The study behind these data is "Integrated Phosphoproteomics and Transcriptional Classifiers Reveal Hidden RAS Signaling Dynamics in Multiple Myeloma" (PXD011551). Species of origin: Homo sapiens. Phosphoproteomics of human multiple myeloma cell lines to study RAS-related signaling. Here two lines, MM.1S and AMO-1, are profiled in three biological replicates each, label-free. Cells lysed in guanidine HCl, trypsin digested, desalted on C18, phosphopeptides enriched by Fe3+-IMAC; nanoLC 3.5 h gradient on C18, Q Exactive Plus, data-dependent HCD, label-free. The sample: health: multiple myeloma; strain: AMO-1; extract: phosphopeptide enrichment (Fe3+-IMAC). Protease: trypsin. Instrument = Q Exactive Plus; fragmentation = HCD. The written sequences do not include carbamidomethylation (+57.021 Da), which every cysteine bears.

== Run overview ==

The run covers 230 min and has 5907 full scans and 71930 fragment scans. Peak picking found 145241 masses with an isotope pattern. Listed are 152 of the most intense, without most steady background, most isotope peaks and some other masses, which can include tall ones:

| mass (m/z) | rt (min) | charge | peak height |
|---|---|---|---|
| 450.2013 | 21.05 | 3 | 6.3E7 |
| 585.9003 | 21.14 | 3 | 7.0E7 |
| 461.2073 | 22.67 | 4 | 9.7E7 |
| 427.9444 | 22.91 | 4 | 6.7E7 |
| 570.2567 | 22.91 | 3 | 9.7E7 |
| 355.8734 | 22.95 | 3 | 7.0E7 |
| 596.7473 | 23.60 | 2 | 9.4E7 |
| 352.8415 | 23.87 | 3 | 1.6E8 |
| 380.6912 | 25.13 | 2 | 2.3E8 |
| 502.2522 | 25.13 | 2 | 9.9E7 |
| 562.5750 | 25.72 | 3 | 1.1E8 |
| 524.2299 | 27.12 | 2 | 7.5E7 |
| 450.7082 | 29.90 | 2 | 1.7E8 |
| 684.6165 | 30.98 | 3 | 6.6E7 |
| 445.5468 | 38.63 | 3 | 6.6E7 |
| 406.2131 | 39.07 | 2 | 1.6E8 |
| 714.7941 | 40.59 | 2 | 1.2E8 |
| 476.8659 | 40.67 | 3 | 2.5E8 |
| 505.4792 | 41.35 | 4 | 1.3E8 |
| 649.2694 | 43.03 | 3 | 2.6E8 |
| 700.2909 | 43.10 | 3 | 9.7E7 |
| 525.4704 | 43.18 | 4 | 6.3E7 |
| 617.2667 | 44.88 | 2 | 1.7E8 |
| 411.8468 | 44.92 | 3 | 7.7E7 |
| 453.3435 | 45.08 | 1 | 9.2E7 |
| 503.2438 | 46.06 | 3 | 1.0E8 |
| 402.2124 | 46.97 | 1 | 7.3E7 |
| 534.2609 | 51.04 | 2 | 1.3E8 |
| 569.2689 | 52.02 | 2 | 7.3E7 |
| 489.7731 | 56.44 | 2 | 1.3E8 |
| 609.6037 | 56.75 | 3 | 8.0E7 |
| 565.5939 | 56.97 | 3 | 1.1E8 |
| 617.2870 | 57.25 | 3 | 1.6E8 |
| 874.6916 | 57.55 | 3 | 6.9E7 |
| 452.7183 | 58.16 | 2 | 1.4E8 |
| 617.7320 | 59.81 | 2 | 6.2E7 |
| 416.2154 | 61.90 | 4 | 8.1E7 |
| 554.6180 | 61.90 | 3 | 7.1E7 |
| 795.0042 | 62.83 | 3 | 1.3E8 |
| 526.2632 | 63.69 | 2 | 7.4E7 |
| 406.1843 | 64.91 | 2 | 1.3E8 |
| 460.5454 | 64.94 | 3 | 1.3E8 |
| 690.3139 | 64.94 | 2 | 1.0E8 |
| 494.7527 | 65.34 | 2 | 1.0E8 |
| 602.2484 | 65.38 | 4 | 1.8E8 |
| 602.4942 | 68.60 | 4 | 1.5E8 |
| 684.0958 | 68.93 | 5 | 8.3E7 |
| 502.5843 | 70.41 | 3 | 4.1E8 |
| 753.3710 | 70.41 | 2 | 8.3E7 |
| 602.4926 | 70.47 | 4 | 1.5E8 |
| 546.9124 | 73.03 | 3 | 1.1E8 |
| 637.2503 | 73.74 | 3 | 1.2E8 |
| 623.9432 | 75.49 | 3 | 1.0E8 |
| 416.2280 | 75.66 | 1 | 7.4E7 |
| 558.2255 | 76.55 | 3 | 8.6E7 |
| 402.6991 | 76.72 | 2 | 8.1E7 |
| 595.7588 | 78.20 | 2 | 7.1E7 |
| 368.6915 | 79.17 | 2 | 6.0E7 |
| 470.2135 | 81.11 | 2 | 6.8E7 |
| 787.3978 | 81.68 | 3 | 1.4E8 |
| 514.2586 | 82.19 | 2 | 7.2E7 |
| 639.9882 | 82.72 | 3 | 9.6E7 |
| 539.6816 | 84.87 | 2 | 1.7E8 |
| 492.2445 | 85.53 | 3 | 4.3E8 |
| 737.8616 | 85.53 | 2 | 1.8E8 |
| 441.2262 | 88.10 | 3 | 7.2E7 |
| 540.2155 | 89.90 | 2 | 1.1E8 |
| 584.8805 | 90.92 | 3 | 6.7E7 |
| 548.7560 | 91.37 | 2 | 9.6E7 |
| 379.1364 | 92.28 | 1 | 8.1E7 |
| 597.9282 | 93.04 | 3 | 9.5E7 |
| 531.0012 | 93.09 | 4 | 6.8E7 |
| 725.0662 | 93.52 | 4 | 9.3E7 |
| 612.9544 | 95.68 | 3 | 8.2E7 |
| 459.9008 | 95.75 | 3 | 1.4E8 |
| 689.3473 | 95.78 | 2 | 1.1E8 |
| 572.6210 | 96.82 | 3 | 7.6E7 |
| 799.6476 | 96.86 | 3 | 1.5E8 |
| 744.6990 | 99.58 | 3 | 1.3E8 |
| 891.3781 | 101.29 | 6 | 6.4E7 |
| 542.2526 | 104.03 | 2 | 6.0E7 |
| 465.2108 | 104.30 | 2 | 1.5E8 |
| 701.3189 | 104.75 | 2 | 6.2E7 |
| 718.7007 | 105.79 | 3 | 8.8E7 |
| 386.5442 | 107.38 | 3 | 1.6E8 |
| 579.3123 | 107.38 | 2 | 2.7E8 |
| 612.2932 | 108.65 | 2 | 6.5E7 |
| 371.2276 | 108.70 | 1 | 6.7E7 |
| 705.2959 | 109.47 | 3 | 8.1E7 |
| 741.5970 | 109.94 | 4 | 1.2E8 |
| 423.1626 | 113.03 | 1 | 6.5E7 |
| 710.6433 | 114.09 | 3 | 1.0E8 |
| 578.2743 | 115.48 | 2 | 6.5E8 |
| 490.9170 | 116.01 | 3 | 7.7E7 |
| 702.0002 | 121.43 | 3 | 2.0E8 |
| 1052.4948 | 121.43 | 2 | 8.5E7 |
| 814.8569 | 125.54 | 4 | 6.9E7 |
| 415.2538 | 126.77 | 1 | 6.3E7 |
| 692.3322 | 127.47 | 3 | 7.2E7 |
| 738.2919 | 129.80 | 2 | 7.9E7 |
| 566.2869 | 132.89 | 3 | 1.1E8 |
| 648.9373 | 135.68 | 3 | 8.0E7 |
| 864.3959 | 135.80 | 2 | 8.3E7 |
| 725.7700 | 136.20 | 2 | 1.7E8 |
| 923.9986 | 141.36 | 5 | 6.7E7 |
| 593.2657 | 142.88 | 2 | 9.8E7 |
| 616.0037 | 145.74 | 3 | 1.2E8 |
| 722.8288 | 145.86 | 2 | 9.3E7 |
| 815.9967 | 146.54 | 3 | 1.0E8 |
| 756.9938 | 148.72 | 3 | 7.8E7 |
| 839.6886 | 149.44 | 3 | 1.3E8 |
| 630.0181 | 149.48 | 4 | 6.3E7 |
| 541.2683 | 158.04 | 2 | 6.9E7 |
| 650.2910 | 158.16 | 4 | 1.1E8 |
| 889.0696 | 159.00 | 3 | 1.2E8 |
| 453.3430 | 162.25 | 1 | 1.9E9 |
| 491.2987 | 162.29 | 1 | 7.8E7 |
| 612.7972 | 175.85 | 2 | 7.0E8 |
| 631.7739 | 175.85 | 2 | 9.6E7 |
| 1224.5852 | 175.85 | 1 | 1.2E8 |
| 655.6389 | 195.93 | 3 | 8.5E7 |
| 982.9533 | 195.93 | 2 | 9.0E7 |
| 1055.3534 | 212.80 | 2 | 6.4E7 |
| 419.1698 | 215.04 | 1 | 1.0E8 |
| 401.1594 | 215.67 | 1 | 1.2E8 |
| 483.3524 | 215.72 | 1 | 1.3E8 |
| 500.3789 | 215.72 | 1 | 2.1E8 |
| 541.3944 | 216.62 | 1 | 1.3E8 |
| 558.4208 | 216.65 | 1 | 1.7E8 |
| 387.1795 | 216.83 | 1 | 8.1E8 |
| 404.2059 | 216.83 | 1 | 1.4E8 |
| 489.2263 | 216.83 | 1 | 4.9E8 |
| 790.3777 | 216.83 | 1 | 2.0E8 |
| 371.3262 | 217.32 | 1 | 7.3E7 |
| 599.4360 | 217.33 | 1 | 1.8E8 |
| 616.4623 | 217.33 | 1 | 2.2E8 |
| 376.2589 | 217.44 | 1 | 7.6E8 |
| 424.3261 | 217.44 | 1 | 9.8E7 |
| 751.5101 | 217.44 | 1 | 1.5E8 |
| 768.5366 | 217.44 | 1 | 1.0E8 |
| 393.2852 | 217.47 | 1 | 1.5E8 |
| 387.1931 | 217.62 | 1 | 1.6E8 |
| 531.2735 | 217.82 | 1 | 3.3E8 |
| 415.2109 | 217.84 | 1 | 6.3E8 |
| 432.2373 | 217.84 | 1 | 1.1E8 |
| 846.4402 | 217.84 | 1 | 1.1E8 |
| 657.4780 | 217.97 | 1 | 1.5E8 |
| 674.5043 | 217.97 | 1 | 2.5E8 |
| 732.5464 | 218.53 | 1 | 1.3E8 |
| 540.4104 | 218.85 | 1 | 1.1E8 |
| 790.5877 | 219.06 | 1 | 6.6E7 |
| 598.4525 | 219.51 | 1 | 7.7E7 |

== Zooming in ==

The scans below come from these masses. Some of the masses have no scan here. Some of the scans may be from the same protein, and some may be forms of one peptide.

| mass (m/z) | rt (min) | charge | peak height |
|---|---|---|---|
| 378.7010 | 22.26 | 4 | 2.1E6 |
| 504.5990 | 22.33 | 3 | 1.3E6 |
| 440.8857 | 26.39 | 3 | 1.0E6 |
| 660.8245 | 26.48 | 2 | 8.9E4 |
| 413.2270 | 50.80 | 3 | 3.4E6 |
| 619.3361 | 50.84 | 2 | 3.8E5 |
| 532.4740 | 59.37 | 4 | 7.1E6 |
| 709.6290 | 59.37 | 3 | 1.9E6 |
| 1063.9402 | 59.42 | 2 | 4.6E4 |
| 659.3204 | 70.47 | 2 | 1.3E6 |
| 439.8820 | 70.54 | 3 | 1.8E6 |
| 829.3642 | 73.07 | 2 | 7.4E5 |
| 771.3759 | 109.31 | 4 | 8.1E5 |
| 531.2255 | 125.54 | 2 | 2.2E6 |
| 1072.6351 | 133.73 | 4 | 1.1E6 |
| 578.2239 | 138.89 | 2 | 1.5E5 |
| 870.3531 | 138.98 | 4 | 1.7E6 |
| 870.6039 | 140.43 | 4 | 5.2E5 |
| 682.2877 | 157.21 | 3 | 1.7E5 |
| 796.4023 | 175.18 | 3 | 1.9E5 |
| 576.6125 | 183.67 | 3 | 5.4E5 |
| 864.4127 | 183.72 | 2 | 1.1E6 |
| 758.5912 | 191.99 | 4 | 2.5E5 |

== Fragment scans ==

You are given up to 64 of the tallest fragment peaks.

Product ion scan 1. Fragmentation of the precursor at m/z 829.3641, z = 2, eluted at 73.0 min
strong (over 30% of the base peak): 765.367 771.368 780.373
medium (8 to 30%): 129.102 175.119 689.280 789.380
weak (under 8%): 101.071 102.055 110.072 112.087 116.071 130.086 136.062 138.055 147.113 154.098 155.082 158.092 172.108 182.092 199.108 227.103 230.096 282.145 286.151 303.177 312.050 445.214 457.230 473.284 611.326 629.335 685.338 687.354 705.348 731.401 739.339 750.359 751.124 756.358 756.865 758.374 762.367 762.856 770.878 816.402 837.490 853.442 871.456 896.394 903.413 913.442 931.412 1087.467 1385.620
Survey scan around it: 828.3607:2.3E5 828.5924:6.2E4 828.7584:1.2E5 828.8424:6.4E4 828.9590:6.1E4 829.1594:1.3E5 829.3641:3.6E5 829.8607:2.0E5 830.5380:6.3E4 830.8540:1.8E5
ID: SSGGREDLESS(+79.97)GLQR
Chance of being right: 70%
Could also be: SSGGREDLES(+79.97)SGLQR, 30%
Positional isomers that this scan does not fully resolve.
From: Jupiter microtubule associated homolog 1 (JPT1, Q9UK76)
Fragment matches for the first candidate: y1 +R 175.119, y2 +Q 303.177, y4 +GL 473.284, b5 445.214, b7 +ED 689.280, b9 +LE 931.412, y1-NH3 158.092, y2-NH3 286.151, y6-H3PO4 629.335, y7-H3PO4 758.374, y8-H3PO4 871.456, b11-H3PO4 1087.467, b14-H3PO4 1385.620, a9 903.413, parent-H3PO4(2+) 780.373, Q immonium 101.071, E immonium 102.055, R-NH3 immonium 112.087

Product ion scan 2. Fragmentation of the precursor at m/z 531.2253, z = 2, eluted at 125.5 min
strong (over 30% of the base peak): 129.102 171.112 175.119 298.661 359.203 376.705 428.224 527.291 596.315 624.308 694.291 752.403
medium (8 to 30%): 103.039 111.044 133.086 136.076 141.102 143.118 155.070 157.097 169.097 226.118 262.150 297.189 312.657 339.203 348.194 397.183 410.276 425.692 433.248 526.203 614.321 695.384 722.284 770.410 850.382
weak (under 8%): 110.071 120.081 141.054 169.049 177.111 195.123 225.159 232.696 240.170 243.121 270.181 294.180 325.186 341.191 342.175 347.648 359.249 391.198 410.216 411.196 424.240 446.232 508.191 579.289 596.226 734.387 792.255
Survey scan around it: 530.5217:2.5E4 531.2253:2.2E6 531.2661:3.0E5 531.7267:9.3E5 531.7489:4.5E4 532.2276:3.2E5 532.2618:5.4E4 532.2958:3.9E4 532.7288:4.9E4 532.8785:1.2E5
ID: LGVS(+79.97)VS(+79.97)PSR
Chance of being right: 99%
From: Zinc finger CCCH domain-containing protein 18 (ZC3H18, Q86VM9)
Fragment matches: y1 +R 175.119, y2 +S 262.150, y3 +P 359.203, y4 +S(+79.97) 526.203, b2 +LG 171.112, b3 +V 270.181, y3-H2O 341.191, y3-NH3 342.175, y4-H3PO4 428.224, y4-H2O 508.191, y5-H3PO4 527.291, y6-H3PO4 694.291, y6-H3PO4(2+) 347.648, y7-H3PO4(2+) 397.183, y8-H3PO4 850.382, y8-H3PO4(2+) 425.692, b4-H3PO4 339.203, a2 143.118, internal GV-CO 129.102, internal GV 157.097

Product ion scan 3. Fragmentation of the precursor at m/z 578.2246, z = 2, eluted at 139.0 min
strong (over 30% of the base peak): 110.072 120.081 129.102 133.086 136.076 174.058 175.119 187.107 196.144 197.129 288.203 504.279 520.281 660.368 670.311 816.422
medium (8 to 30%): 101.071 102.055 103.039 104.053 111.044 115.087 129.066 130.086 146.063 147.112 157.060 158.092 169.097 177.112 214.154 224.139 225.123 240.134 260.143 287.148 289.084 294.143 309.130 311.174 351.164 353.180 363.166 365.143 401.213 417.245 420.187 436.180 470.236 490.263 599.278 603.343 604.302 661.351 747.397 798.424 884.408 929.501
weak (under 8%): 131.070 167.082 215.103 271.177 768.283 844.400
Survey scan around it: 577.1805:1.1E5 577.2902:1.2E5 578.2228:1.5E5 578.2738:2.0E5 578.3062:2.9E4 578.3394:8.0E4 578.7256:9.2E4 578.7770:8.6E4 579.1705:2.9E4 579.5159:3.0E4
ID: (+42.01)-MDVAES(+79.97)PER
Chance of being right: 99%
From: Zinc finger CCCH domain-containing protein 18 (ZC3H18, Q86VM9)
Fragment matches: y1 +R 175.119, y3 +PE 401.213, y6 +AES(+79.97) 768.283, b1 +(+42.01)-M 174.058, b2 +D 289.084, y1-NH3 158.092, y4-H3PO4 470.236, y5-H3PO4 599.278, y6-H3PO4 670.311, y8-H3PO4 884.408, a1 146.063, E immonium 102.055, M immonium 104.053

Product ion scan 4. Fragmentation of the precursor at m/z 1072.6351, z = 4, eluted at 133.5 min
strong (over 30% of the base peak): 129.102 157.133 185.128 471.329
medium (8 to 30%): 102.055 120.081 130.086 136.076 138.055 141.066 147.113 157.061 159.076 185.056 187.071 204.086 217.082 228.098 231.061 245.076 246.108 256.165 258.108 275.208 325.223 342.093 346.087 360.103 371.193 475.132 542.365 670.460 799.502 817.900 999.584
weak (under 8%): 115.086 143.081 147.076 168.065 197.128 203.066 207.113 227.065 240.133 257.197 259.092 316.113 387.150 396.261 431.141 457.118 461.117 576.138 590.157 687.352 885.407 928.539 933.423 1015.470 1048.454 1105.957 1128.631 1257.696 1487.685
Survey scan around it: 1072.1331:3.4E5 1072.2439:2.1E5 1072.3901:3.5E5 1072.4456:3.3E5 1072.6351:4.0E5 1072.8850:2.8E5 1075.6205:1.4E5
ID: unassigned

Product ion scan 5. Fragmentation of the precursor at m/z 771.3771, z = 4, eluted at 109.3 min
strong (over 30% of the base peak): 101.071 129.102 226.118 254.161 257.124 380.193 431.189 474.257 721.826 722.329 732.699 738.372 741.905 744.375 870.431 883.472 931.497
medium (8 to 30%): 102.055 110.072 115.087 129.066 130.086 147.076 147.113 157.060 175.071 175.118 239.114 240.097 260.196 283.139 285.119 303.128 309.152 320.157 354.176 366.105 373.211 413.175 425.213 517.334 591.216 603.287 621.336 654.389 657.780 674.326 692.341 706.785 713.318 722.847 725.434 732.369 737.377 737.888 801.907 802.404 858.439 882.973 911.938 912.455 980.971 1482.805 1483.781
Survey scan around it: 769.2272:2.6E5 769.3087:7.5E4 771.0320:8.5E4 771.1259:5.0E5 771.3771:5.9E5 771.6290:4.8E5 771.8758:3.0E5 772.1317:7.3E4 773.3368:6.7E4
ID: SSQQPST(+79.97)PQQAPPGQPQQGTFVAHKEIK isolated at M+1
Chance of being right: 70%
Could also be: SSQQPS(+79.97)TPQQAPPGQPQQGTFVAHKEIK isolated at M+1, 20%
Positional isomers that this scan does not fully resolve.
From: Zinc finger CCCH domain-containing protein 18 (ZC3H18, Q86VM9)
Fragment matches for the first candidate: y1 +K 147.113, y2 +I 260.196, y4 +KE 517.334, y5 +H 654.389, y6 +A 725.434, y13 1482.805, y13(2+) 741.905, y16(2+) +PGQ 882.973, y17(2+) +P 931.497, y17(3+) 621.336, b2 +SS 175.071, b3 +Q 303.128, b4 +Q 431.189, y1-H2O 129.102, y1-NH3 130.086, b2-H2O 157.060, b3-H2O 285.119, b4-H2O 413.175, a2 147.076, internal PGQ 283.139, internal QQP 354.176, internal PST(+79.97) 366.105, internal PPGQ 380.193, internal PQQA 425.213, internal PST(+79.97)PQ 591.216, Q immonium 101.071, E immonium 102.055, H immonium 110.072, y16(2+) isotope 883.472

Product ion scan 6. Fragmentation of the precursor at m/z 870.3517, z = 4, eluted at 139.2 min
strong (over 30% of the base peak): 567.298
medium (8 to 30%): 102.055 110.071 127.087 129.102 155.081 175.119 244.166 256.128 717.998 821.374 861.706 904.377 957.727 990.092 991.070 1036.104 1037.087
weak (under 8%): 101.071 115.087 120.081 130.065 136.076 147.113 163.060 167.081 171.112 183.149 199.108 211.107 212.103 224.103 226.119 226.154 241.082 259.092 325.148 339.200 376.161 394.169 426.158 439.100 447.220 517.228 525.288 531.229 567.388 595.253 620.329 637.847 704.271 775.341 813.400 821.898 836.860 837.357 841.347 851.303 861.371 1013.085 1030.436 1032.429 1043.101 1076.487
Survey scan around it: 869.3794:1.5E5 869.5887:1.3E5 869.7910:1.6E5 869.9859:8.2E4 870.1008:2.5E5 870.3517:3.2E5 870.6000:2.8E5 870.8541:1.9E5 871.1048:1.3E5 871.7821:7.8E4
ID: GPTSS(+79.97)PCEEEGDEGEEDRTSDLRDEASSVTR isolated at M+1
Chance of being right: 60%
Could also be: GPTS(+79.97)SPCEEEGDEGEEDRTSDLRDEASSVTR isolated at M+1, 25%; something unlisted, 15%
Positional isomers that this scan does not fully resolve.
From: Zinc finger CCCH domain-containing protein 18 (ZC3H18, Q86VM9)
Fragment matches for the first candidate: y1 +R 175.119, y6 620.329, y10(2+) 567.298, y19(2+) 1076.487, y19(3+) 717.998, y21(3+) +GD 775.341, y23(3+) +EE 861.371, y24(3+) +E 904.377, y25(3+) +C 957.727, y26(3+) +P 990.092, b2 +GP 155.081, b3 +T 256.128, b4-H2O 325.148, a2 127.087, internal PT-CO 171.112, internal PT 199.108, internal EE-H2O 241.082, internal EE 259.092, E immonium 102.055, y23(3+) isotope 861.706

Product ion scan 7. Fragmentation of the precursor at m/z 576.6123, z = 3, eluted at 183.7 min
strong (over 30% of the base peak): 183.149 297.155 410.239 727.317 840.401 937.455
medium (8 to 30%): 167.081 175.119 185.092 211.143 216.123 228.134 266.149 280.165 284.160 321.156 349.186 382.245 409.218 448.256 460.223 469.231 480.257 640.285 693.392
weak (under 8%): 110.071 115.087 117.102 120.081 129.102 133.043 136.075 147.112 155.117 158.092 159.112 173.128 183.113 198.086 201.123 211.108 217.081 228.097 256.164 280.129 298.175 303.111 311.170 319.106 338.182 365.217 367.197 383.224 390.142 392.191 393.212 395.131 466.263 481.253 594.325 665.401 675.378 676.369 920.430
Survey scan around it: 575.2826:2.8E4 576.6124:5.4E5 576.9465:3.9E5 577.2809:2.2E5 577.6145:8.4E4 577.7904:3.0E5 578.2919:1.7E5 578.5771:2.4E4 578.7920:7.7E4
ID: VQS(+79.97)LPSVPLSCAAYR
Chance of being right: 98%
From: Patatin-like phospholipase domain-containing protein 2 (PNPLA2, Q96AD5)
Fragment matches: y1 +R 175.119, y2 +Y 338.182, y3 +A 409.218, y4 +A 480.257, y5 +C 640.285, y6 +S 727.317, y7 +L 840.401, y8 +P 937.455, y8(2+) 469.231, b2 +VQ 228.134, b3 +S(+79.97) 395.131, y1-NH3 158.092, y2-NH3 321.156, y3-NH3 392.191, y8-NH3 920.430, y8-H2O(2+) 460.223, b2-NH3 211.108, b3-H3PO4 297.155, b4-H3PO4 410.239, b6-H3PO4 594.325, b7-H3PO4 693.392, internal PS-H2O 167.081, internal LS-CO 173.128, internal LS-H2O 183.113, internal LP-CO 183.149, internal PS 185.092, internal LS 201.123, internal LP 211.143, internal PSV-H2O 266.149, internal LPS-H2O 280.165, internal PSV 284.160, internal LPS 298.175, internal CAA 303.111, internal SCA 319.106, internal SCAA 390.142, C(cam) immonium 133.043, Y immonium 136.075

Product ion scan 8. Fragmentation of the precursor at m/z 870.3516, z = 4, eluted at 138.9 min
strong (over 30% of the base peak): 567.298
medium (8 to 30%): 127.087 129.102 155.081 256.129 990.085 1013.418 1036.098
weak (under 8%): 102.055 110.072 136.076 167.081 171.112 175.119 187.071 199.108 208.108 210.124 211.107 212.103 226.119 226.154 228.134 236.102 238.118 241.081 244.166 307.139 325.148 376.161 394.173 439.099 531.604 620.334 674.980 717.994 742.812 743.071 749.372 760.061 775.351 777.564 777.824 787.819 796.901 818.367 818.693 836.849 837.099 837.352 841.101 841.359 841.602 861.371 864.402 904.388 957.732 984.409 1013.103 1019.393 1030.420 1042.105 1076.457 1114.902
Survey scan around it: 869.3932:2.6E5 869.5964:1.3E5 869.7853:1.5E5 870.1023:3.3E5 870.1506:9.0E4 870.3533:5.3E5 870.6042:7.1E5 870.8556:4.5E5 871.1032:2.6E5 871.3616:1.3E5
ID: GPTSS(+79.97)PCEEEGDEGEEDRTSDLRDEASSVTR isolated at M+1
Chance of being right: 70%
Could also be: GPTS(+79.97)SPCEEEGDEGEEDRTSDLRDEASSVTR isolated at M+1, 25%
Positional isomers that this scan does not fully resolve.
From: Zinc finger CCCH domain-containing protein 18 (ZC3H18, Q86VM9)
Fragment matches for the first candidate: y1 +R 175.119, y6 620.334, y7 +E 749.372, y8 +D 864.402, y10(2+) +LR 567.298, y14(2+) 796.901, y14(3+) 531.604, y18(3+) 674.980, y19(3+) +E 717.994, y21(3+) +GD 775.351, y22(3+) +E 818.367, y23(3+) +E 861.371, y24(3+) +E 904.388, y25(3+) +C 957.732, y26(3+) +P 990.085, b2 +GP 155.081, b3 +T 256.129, b3-H2O 238.118, b4-H2O 325.148, a2 127.087, a3 228.134, internal PT-CO 171.112, internal EG 187.071, internal PT 199.108, E immonium 102.055

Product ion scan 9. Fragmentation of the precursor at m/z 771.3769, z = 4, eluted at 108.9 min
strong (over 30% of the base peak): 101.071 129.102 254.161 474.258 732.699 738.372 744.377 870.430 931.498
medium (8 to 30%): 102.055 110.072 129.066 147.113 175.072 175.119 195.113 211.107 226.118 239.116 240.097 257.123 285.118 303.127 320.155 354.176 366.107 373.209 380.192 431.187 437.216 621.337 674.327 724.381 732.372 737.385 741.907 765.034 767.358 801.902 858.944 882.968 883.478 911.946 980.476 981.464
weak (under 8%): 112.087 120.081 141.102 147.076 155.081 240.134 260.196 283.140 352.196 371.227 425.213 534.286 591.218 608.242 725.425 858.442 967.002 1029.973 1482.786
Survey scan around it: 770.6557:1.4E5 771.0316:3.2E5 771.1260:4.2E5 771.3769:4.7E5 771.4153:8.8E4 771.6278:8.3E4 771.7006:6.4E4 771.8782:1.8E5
ID: SSQQPST(+79.97)PQQAPPGQPQQGTFVAHKEIK isolated at M+1
Chance of being right: 60%
Could also be: SSQQPS(+79.97)TPQQAPPGQPQQGTFVAHKEIK isolated at M+1, 30%
Positional isomers that this scan does not fully resolve.
From: Zinc finger CCCH domain-containing protein 18 (ZC3H18, Q86VM9)
Fragment matches for the first candidate: y1 +K 147.113, y2 +I 260.196, y6 725.425, y13 1482.786, y13(2+) 741.907, y16(2+) +PGQ 882.968, y17(2+) +P 931.498, y17(3+) 621.337, y18(2+) +A 967.002, b2 +SS 175.072, b3 +Q 303.127, b4 +Q 431.187, y1-H2O 129.102, y3-H2O 371.227, b3-H2O 285.118, a2 147.076, Q immonium 101.071, E immonium 102.055, H immonium 110.072, F immonium 120.081

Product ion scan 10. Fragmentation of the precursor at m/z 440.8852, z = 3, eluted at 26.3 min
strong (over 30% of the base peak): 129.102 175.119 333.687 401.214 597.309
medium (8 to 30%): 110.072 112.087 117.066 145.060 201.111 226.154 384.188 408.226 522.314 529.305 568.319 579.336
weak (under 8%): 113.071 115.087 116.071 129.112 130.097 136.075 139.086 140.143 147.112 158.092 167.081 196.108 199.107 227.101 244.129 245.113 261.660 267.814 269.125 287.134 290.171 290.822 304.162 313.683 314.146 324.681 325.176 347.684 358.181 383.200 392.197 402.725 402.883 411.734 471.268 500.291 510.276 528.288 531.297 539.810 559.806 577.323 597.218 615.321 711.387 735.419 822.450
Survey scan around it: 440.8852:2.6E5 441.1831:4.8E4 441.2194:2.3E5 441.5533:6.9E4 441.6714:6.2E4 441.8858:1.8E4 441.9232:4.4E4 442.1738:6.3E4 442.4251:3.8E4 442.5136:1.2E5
ID: SGGRLGS(+79.97)PKPER
Chance of being right: 99%
From: Zinc finger CCCH domain-containing protein 18 (ZC3H18, Q86VM9)
Fragment matches: y1 +R 175.119, y2 +E 304.162, y3 +P 401.214, y3(2+) 201.111, y4 +K 529.305, y5(2+) +P 313.683, b2 +SG 145.060, b4 +GR 358.181, b5 +L 471.268, b6 +G 528.288, y1-NH3 158.092, y2-NH3 287.134, y3-H2O 383.200, y3-NH3 384.188, y10-H3PO4(2+) 539.810, y11-H3PO4(2+) 568.319, b6-H2O 510.276, b7-H3PO4 597.309, b8-H3PO4(2+) 347.684, b9-H3PO4 822.450, b9-H3PO4(2+) 411.734, a2 117.066, a6 500.291, parent-H3PO4(3+) 408.226, internal PE-CO 199.107, internal PK 226.154, internal PE 227.101, R-NH3 immonium 112.087, R immonium 129.112

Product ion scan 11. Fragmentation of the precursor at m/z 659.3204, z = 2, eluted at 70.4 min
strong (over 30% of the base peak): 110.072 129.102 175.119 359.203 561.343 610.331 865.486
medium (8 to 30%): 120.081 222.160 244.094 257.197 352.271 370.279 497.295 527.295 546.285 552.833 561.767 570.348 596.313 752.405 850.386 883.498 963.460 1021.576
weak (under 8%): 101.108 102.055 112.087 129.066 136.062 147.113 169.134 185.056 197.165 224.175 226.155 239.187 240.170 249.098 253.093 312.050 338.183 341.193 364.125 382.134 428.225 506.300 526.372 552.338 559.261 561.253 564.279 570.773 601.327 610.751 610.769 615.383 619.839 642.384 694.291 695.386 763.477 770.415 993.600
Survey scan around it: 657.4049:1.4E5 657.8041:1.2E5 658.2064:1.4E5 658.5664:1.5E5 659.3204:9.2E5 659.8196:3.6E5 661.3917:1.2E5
Compared with scan 2, this peptide measures about 256.19 Da heavier. The peaks in common include that scan's y1 and y3. Moved by the same mass: that scan's b3 to 526.372 (b5 here).
ID: KKLGVS(+79.97)VS(+79.97)PSR
Chance of being right: 99%
From: Zinc finger CCCH domain-containing protein 18 (ZC3H18, Q86VM9)
Fragment matches: y1 +R 175.119, y3 +PS 359.203, b2 +KK 257.197, b3 +L 370.279, b5 +GV 526.372, y3-H2O 341.193, y4-H3PO4 428.225, y5-H3PO4 527.295, y6-H3PO4 694.291, y8-H3PO4 850.386, y9-H3PO4 963.460, y10-H3PO4(2+) 546.285, b2-H2O 239.187, b2-NH3 240.170, b3-H2O 352.271, b6-H2O(2+) 338.183, a1 101.108, parent-H3PO4(2+) 610.331, internal VS(+79.97)P 364.125, R-NH3 immonium 112.087

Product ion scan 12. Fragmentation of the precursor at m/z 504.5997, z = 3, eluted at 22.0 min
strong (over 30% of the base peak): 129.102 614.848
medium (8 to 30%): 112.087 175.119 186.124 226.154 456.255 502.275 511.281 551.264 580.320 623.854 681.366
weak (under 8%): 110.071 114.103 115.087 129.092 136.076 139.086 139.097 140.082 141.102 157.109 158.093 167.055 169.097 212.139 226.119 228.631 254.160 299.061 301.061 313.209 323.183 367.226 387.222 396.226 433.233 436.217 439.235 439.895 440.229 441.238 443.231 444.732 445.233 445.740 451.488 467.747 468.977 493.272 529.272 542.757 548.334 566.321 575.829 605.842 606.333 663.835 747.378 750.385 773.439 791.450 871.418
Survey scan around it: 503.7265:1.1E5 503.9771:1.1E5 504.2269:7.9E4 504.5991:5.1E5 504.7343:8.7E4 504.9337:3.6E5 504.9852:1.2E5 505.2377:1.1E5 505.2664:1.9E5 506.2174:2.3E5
ID: GKPKPRS(+79.97)PQPPSR
Chance of being right: 99%
From: Zinc finger CCCH domain-containing protein 18 (ZC3H18, Q86VM9)
Fragment matches: y1 +R 175.119, y4 +PPS 456.255, y4(2+) 228.631, y6 +PQ 681.366, y9(2+) +PRS(+79.97) 551.264, y11(2+) +PK 663.835, b2 +GK 186.124, y1-H2O 157.109, y1-NH3 158.093, y7-H3PO4 750.385, y9-H3PO4(2+) 502.275, y10-H3PO4(2+) 566.321, y11-H3PO4(2+) 614.848, b2-NH3 169.097, b7-H3PO4(2+) 367.226, R-NH3 immonium 112.087

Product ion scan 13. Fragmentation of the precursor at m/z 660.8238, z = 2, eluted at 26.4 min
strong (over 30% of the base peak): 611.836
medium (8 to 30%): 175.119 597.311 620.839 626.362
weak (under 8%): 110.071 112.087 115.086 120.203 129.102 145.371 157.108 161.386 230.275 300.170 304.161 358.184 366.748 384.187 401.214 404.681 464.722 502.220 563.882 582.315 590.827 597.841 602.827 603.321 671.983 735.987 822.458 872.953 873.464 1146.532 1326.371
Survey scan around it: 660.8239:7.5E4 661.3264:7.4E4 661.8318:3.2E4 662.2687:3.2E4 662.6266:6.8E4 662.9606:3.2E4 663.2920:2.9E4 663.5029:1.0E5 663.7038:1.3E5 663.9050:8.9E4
The same neutral mass as scan 10, at another charge and at about the same time. Recurring here: scan 10's b4, y1, y2 and y3.
ID: SGGRLGS(+79.97)PKPER
Chance of being right: 90%
From: Zinc finger CCCH domain-containing protein 18 (ZC3H18, Q86VM9)
Fragment matches: y1 +R 175.119, y2 +E 304.161, y3 +P 401.214, y5 +PK 626.362, b4 358.184, b11 1146.532, y1-H2O 157.108, y3-NH3 384.187, b7-H3PO4 597.311, b9-H3PO4 822.458, parent-H3PO4(2+) 611.836, R-NH3 immonium 112.087

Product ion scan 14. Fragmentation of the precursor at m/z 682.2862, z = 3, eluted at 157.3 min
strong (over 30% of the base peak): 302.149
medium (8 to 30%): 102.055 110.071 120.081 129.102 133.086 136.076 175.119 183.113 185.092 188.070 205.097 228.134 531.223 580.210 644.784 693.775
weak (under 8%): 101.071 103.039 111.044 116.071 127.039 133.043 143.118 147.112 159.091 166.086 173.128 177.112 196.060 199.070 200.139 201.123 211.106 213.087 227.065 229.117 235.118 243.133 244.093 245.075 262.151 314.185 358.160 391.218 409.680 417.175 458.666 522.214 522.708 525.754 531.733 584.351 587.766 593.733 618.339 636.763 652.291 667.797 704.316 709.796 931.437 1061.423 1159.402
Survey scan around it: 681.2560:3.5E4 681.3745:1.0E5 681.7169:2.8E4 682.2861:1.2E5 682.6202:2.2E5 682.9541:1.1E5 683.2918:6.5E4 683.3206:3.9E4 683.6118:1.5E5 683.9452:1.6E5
ID: LNPHRES(+79.97)DGGAGDLEDPW
Chance of being right: 90%
From: Isoform Beta-2 of Protein phosphatase 1B (PPM1B, O75688-2)
Fragment matches: y1 +W 205.097, y2 +P 302.149, y3 +D 417.175, b2 +LN 228.134, b13(2+) 693.775, b2-NH3 211.106, b8-H3PO4 931.437, b13-H3PO4(2+) 644.784, a2 200.139, internal AGD 244.093, internal DLE 358.160, internal PHR 391.218, E immonium 102.055, H immonium 110.071, W immonium 159.091

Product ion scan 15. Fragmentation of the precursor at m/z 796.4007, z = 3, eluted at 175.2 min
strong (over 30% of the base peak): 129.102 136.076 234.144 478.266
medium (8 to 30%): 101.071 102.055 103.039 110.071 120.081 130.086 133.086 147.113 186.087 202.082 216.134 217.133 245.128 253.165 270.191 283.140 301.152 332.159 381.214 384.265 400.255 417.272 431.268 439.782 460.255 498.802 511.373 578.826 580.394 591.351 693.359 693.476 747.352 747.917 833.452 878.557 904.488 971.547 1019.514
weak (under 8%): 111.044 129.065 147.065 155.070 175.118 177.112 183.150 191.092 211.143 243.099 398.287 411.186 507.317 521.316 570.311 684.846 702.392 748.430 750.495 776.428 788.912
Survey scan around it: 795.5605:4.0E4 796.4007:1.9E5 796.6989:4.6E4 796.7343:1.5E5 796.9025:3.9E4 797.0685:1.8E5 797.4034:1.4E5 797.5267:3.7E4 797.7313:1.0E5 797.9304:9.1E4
ID: LRKLS(+79.97)LGQYDNDAGGQLPFSK
Chance of being right: 99%
From: Tensin-3 (TNS3, Q68CZ2)
Fragment matches: y1 +K 147.113, y2 +S 234.144, y3 +F 381.214, y4 +P 478.266, y5 +L 591.351, y7 +GQ 776.428, y8 +G 833.452, y9 +A 904.488, y10 +D 1019.514, b2 +LR 270.191, b3 +K 398.287, b4 +L 511.373, b11(2+) 684.846, y1-H2O 129.102, y1-NH3 130.086, y2-H2O 216.134, y4-H2O 460.255, b2-NH3 253.165, b5-H3PO4 580.394, b6-H3PO4 693.476, b7-H3PO4 750.495, b8-H3PO4 878.557, b8-H3PO4(2+) 439.782, b9-H3PO4(2+) 521.316, b10-H3PO4(2+) 578.826, b12-H3PO4(2+) 693.359, internal AG 129.065, internal LP-CO 183.150, internal GQ 186.087, internal LP 211.143, internal PF-CO 217.133, internal PF 245.128, internal PFS 332.159, Q immonium 101.071, F immonium 120.081, Y immonium 136.076

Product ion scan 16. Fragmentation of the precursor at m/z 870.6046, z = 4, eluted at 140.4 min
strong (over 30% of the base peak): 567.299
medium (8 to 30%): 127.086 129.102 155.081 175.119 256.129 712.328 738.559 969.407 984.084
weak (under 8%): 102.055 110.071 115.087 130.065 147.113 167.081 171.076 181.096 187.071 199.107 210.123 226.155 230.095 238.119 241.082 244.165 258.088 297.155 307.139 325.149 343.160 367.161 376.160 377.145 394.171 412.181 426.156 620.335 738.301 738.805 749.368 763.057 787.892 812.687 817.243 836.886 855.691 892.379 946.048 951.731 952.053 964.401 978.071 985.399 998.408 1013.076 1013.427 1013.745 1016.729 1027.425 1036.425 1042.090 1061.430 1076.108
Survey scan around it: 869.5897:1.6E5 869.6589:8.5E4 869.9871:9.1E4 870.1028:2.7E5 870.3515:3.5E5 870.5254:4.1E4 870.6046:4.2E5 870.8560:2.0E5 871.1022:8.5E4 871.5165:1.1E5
ID: GPTSSPCEEEGDEGEEDRTS(+79.97)DLRDEASSVTR isolated at M+2
Chance of being right: 40%
Could also be: GPTSSPCEEEGDEGEEDRT(+79.97)SDLRDEASSVTR isolated at M+2, 40%; GPTSS(+79.97)PCEEEGDEGEEDRTSDLRDEASSVTR isolated at M+2, 10%
Positional isomers that this scan does not fully resolve.
From: Zinc finger CCCH domain-containing protein 18 (ZC3H18, Q86VM9)
Fragment matches for the first candidate: y1 +R 175.119, y6 620.335, y10(2+) 567.299, y14(2+) 836.886, y26(3+) 1016.729, b2 +GP 155.081, b3 +T 256.129, b4 +S 343.160, y14-H3PO4(2+) 787.892, b3-H2O 238.119, b4-H2O 325.149, b5-H2O 412.181, a2 127.086, internal PT-H2O 181.096, internal EG 187.071, internal PT 199.107, E immonium 102.055

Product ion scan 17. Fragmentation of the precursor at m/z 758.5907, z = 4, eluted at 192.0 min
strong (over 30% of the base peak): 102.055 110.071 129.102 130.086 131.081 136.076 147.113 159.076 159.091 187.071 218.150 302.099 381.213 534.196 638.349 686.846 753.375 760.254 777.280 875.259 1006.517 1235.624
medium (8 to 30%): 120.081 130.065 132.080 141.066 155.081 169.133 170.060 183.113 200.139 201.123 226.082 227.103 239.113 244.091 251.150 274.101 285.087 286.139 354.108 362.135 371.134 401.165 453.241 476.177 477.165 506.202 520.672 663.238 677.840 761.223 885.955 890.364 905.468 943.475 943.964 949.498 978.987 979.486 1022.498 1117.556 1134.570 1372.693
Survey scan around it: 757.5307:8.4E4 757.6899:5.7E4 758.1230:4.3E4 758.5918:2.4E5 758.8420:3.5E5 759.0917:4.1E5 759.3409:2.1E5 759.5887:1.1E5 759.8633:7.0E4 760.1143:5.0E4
ID: WDS(+79.97)YENLSADGEVLHTQGPVDGSLYAK
Chance of being right: 99%
From: Tensin-3 (TNS3, Q68CZ2)
Fragment matches: y1 +K 147.113, y2 +A 218.150, y3 +Y 381.213, y6 +GSL 638.349, y7 +D 753.375, y9 +PV 949.498, y10 +G 1006.517, y11 +Q 1134.570, y12 +T 1235.624, y13 +H 1372.693, y13(2+) 686.846, y17(2+) 885.955, y18(2+) +D 943.475, y19(2+) +A 978.987, y20(2+) +S 1022.498, b5 761.223, b6 +N 875.259, y1-H2O 129.102, y1-NH3 130.086, y2-H2O 200.139, y2-NH3 201.123, y11-NH3 1117.556, y13-H2O(2+) 677.840, b3-H3PO4 371.134, b4-H3PO4 534.196, b5-H3PO4 663.238, b6-H3PO4 777.280, b7-H3PO4 890.364, internal SA-CO 131.081, internal SA-H2O 141.066, internal GP 155.081, internal SA 159.076, internal AD 187.071, internal EN-H2O 226.082, internal HT 239.113, internal EN 244.091, internal LH 251.150, internal SAD 274.101, internal GEV 286.139, internal DGE 302.099, internal DGEV 401.165, E immonium 102.055, H immonium 110.071, Y immonium 136.076, W immonium 159.091, y19(2+) isotope 979.486

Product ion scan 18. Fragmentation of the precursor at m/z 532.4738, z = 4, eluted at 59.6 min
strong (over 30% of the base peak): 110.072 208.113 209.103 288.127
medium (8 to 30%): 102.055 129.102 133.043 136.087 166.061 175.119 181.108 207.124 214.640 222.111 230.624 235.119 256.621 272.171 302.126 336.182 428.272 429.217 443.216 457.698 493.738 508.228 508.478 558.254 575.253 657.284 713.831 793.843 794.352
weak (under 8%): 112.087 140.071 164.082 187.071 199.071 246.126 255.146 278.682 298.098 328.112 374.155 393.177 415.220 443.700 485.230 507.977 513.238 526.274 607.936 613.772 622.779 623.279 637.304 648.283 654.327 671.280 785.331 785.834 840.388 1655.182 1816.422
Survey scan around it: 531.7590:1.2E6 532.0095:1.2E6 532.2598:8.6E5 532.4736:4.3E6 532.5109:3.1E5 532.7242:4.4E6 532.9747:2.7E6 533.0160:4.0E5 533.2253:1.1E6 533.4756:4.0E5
ID: HAPHCLS(+79.97)EEEGEQDRPR
Chance of being right: 99%
From: DnaJ homolog subfamily B member 6 (DNAJB6, O75190)
Fragment matches: y1 +R 175.119, y2 +P 272.171, y3 +R 428.272, y3(2+) 214.640, y5(2+) +QD 336.182, y7(2+) +GE 429.217, y8(2+) +E 493.738, y9(2+) +E 558.254, y10(2+) +E 622.779, b2 +HA 209.103, b4 +PH 443.216, b4(2+) 222.111, b5(2+) +C 302.126, y2-NH3 255.146, y4-NH3 526.274, y5-NH3 654.327, y7-NH3 840.388, y10-H2O(2+) 613.772, y11-H3PO4(2+) 657.284, y12-H3PO4(2+) 713.831, y13-H3PO4(2+) 793.843, b7-H3PO4(2+) 393.177, b8-H3PO4(2+) 457.698, a2 181.108, a4 415.220, parent-H3PO4(4+) 507.977, internal EG 187.071, internal PH-CO 207.124, internal PH 235.119, internal HC 298.098, E immonium 102.055, H immonium 110.072, R-NH3 immonium 112.087, C(cam) immonium 133.043, y10(2+) isotope 623.279, y13-H3PO4(2+) isotope 794.352

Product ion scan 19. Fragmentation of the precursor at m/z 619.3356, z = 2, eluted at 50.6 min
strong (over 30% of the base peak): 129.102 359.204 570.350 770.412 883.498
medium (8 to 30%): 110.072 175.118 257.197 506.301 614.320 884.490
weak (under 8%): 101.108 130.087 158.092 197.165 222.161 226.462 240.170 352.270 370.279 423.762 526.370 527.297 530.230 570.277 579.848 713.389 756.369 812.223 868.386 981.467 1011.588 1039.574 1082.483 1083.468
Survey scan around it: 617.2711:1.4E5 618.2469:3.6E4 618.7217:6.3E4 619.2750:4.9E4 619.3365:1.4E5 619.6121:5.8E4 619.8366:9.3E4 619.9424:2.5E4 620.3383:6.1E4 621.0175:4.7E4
Compared with scan 11, this peptide measures about 79.97 Da lighter. Recurring here: that scan's b2, b3, b5, y1 and y3.
ID: KKLGVSVS(+79.97)PSR
Chance of being right: 90%
Could also be: KKLGVS(+79.97)VSPSR, 5%
Positional isomers that this scan does not fully resolve.
From: Zinc finger CCCH domain-containing protein 18 (ZC3H18, Q86VM9)
Fragment matches for the first candidate: y1 +R 175.118, y3 +PS 359.204, y8 868.386, y9 +L 981.467, b2 +KK 257.197, b3 +L 370.279, b5 +GV 526.370, y1-NH3 158.092, y5-H3PO4 527.297, y6-H3PO4 614.320, y7-H3PO4 713.389, y8-H3PO4 770.412, y9-H3PO4 883.498, y10-H3PO4 1011.588, y10-H3PO4(2+) 506.301, b2-NH3 240.170, b3-H2O 352.270, a1 101.108, parent-H3PO4(2+) 570.350

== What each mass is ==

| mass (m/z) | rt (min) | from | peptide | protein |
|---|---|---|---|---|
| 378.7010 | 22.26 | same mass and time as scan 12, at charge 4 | GKPKPRS(+79.97)PQPPSR | ZC3H18 |
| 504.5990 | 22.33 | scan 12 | GKPKPRS(+79.97)PQPPSR | ZC3H18 |
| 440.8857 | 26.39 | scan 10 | SGGRLGS(+79.97)PKPER | ZC3H18 |
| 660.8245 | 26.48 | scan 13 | SGGRLGS(+79.97)PKPER | ZC3H18 |
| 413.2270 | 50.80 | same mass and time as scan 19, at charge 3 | KKLGVSVS(+79.97)PSR (site uncertain) | ZC3H18 |
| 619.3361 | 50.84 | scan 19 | KKLGVSVS(+79.97)PSR (site uncertain) | ZC3H18 |
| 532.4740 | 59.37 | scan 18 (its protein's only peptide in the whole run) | HAPHCLS(+79.97)EEEGEQDRPR | DNAJB6 (rests on one peptide) |
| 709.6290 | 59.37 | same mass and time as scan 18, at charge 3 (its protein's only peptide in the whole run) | HAPHCLS(+79.97)EEEGEQDRPR | DNAJB6 (rests on one peptide) |
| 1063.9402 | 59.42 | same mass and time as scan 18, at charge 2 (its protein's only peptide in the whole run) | HAPHCLS(+79.97)EEEGEQDRPR | DNAJB6 (rests on one peptide) |
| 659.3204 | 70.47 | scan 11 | KKLGVS(+79.97)VS(+79.97)PSR | ZC3H18 |
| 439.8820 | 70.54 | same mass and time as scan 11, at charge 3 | KKLGVS(+79.97)VS(+79.97)PSR | ZC3H18 |
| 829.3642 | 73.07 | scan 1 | SSGGREDLESS(+79.97)GLQR (site uncertain) | JPT1 |
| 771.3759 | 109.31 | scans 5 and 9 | SSQQPST(+79.97)PQQAPPGQPQQGTFVAHKEIK isolated at M+1 (site uncertain) | ZC3H18 |
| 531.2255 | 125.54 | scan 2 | LGVS(+79.97)VS(+79.97)PSR | ZC3H18 |
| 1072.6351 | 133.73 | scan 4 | no label | - |
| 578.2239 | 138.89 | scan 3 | (+42.01)-MDVAES(+79.97)PER | ZC3H18 |
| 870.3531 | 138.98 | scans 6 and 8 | GPTSS(+79.97)PCEEEGDEGEEDRTSDLRDEASSVTR isolated at M+1 (site uncertain) | ZC3H18 |
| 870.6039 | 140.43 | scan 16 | GPTSSPCEEEGDEGEEDRTS(+79.97)DLRDEASSVTR isolated at M+2 (site uncertain) | ZC3H18 |
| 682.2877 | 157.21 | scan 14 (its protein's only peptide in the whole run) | LNPHRES(+79.97)DGGAGDLEDPW | PPM1B (rests on one peptide) |
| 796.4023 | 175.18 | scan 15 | LRKLS(+79.97)LGQYDNDAGGQLPFSK | TNS3 |
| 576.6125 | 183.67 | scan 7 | VQS(+79.97)LPSVPLSCAAYR | PNPLA2 |
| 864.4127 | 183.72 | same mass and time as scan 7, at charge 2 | VQS(+79.97)LPSVPLSCAAYR | PNPLA2 |
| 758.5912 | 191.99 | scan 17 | WDS(+79.97)YENLSADGEVLHTQGPVDGSLYAK | TNS3 |

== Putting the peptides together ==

- Scans 2, 3, 5, 6, 8, 9, 10, 11, 12, 13, 16 and 19: 7 peptides of Zinc finger CCCH domain-containing protein 18 (ZC3H18, Q86VM9). These scans cover residues 1-9, 91-121, 481-493, 527-537, 790-817 and 862-873 of its 953 residues.
- Scans 15 and 17: 2 peptides of Tensin-3 (TNS3, Q68CZ2). These scans cover residues 330-356 and 772-792 of its 1445 residues.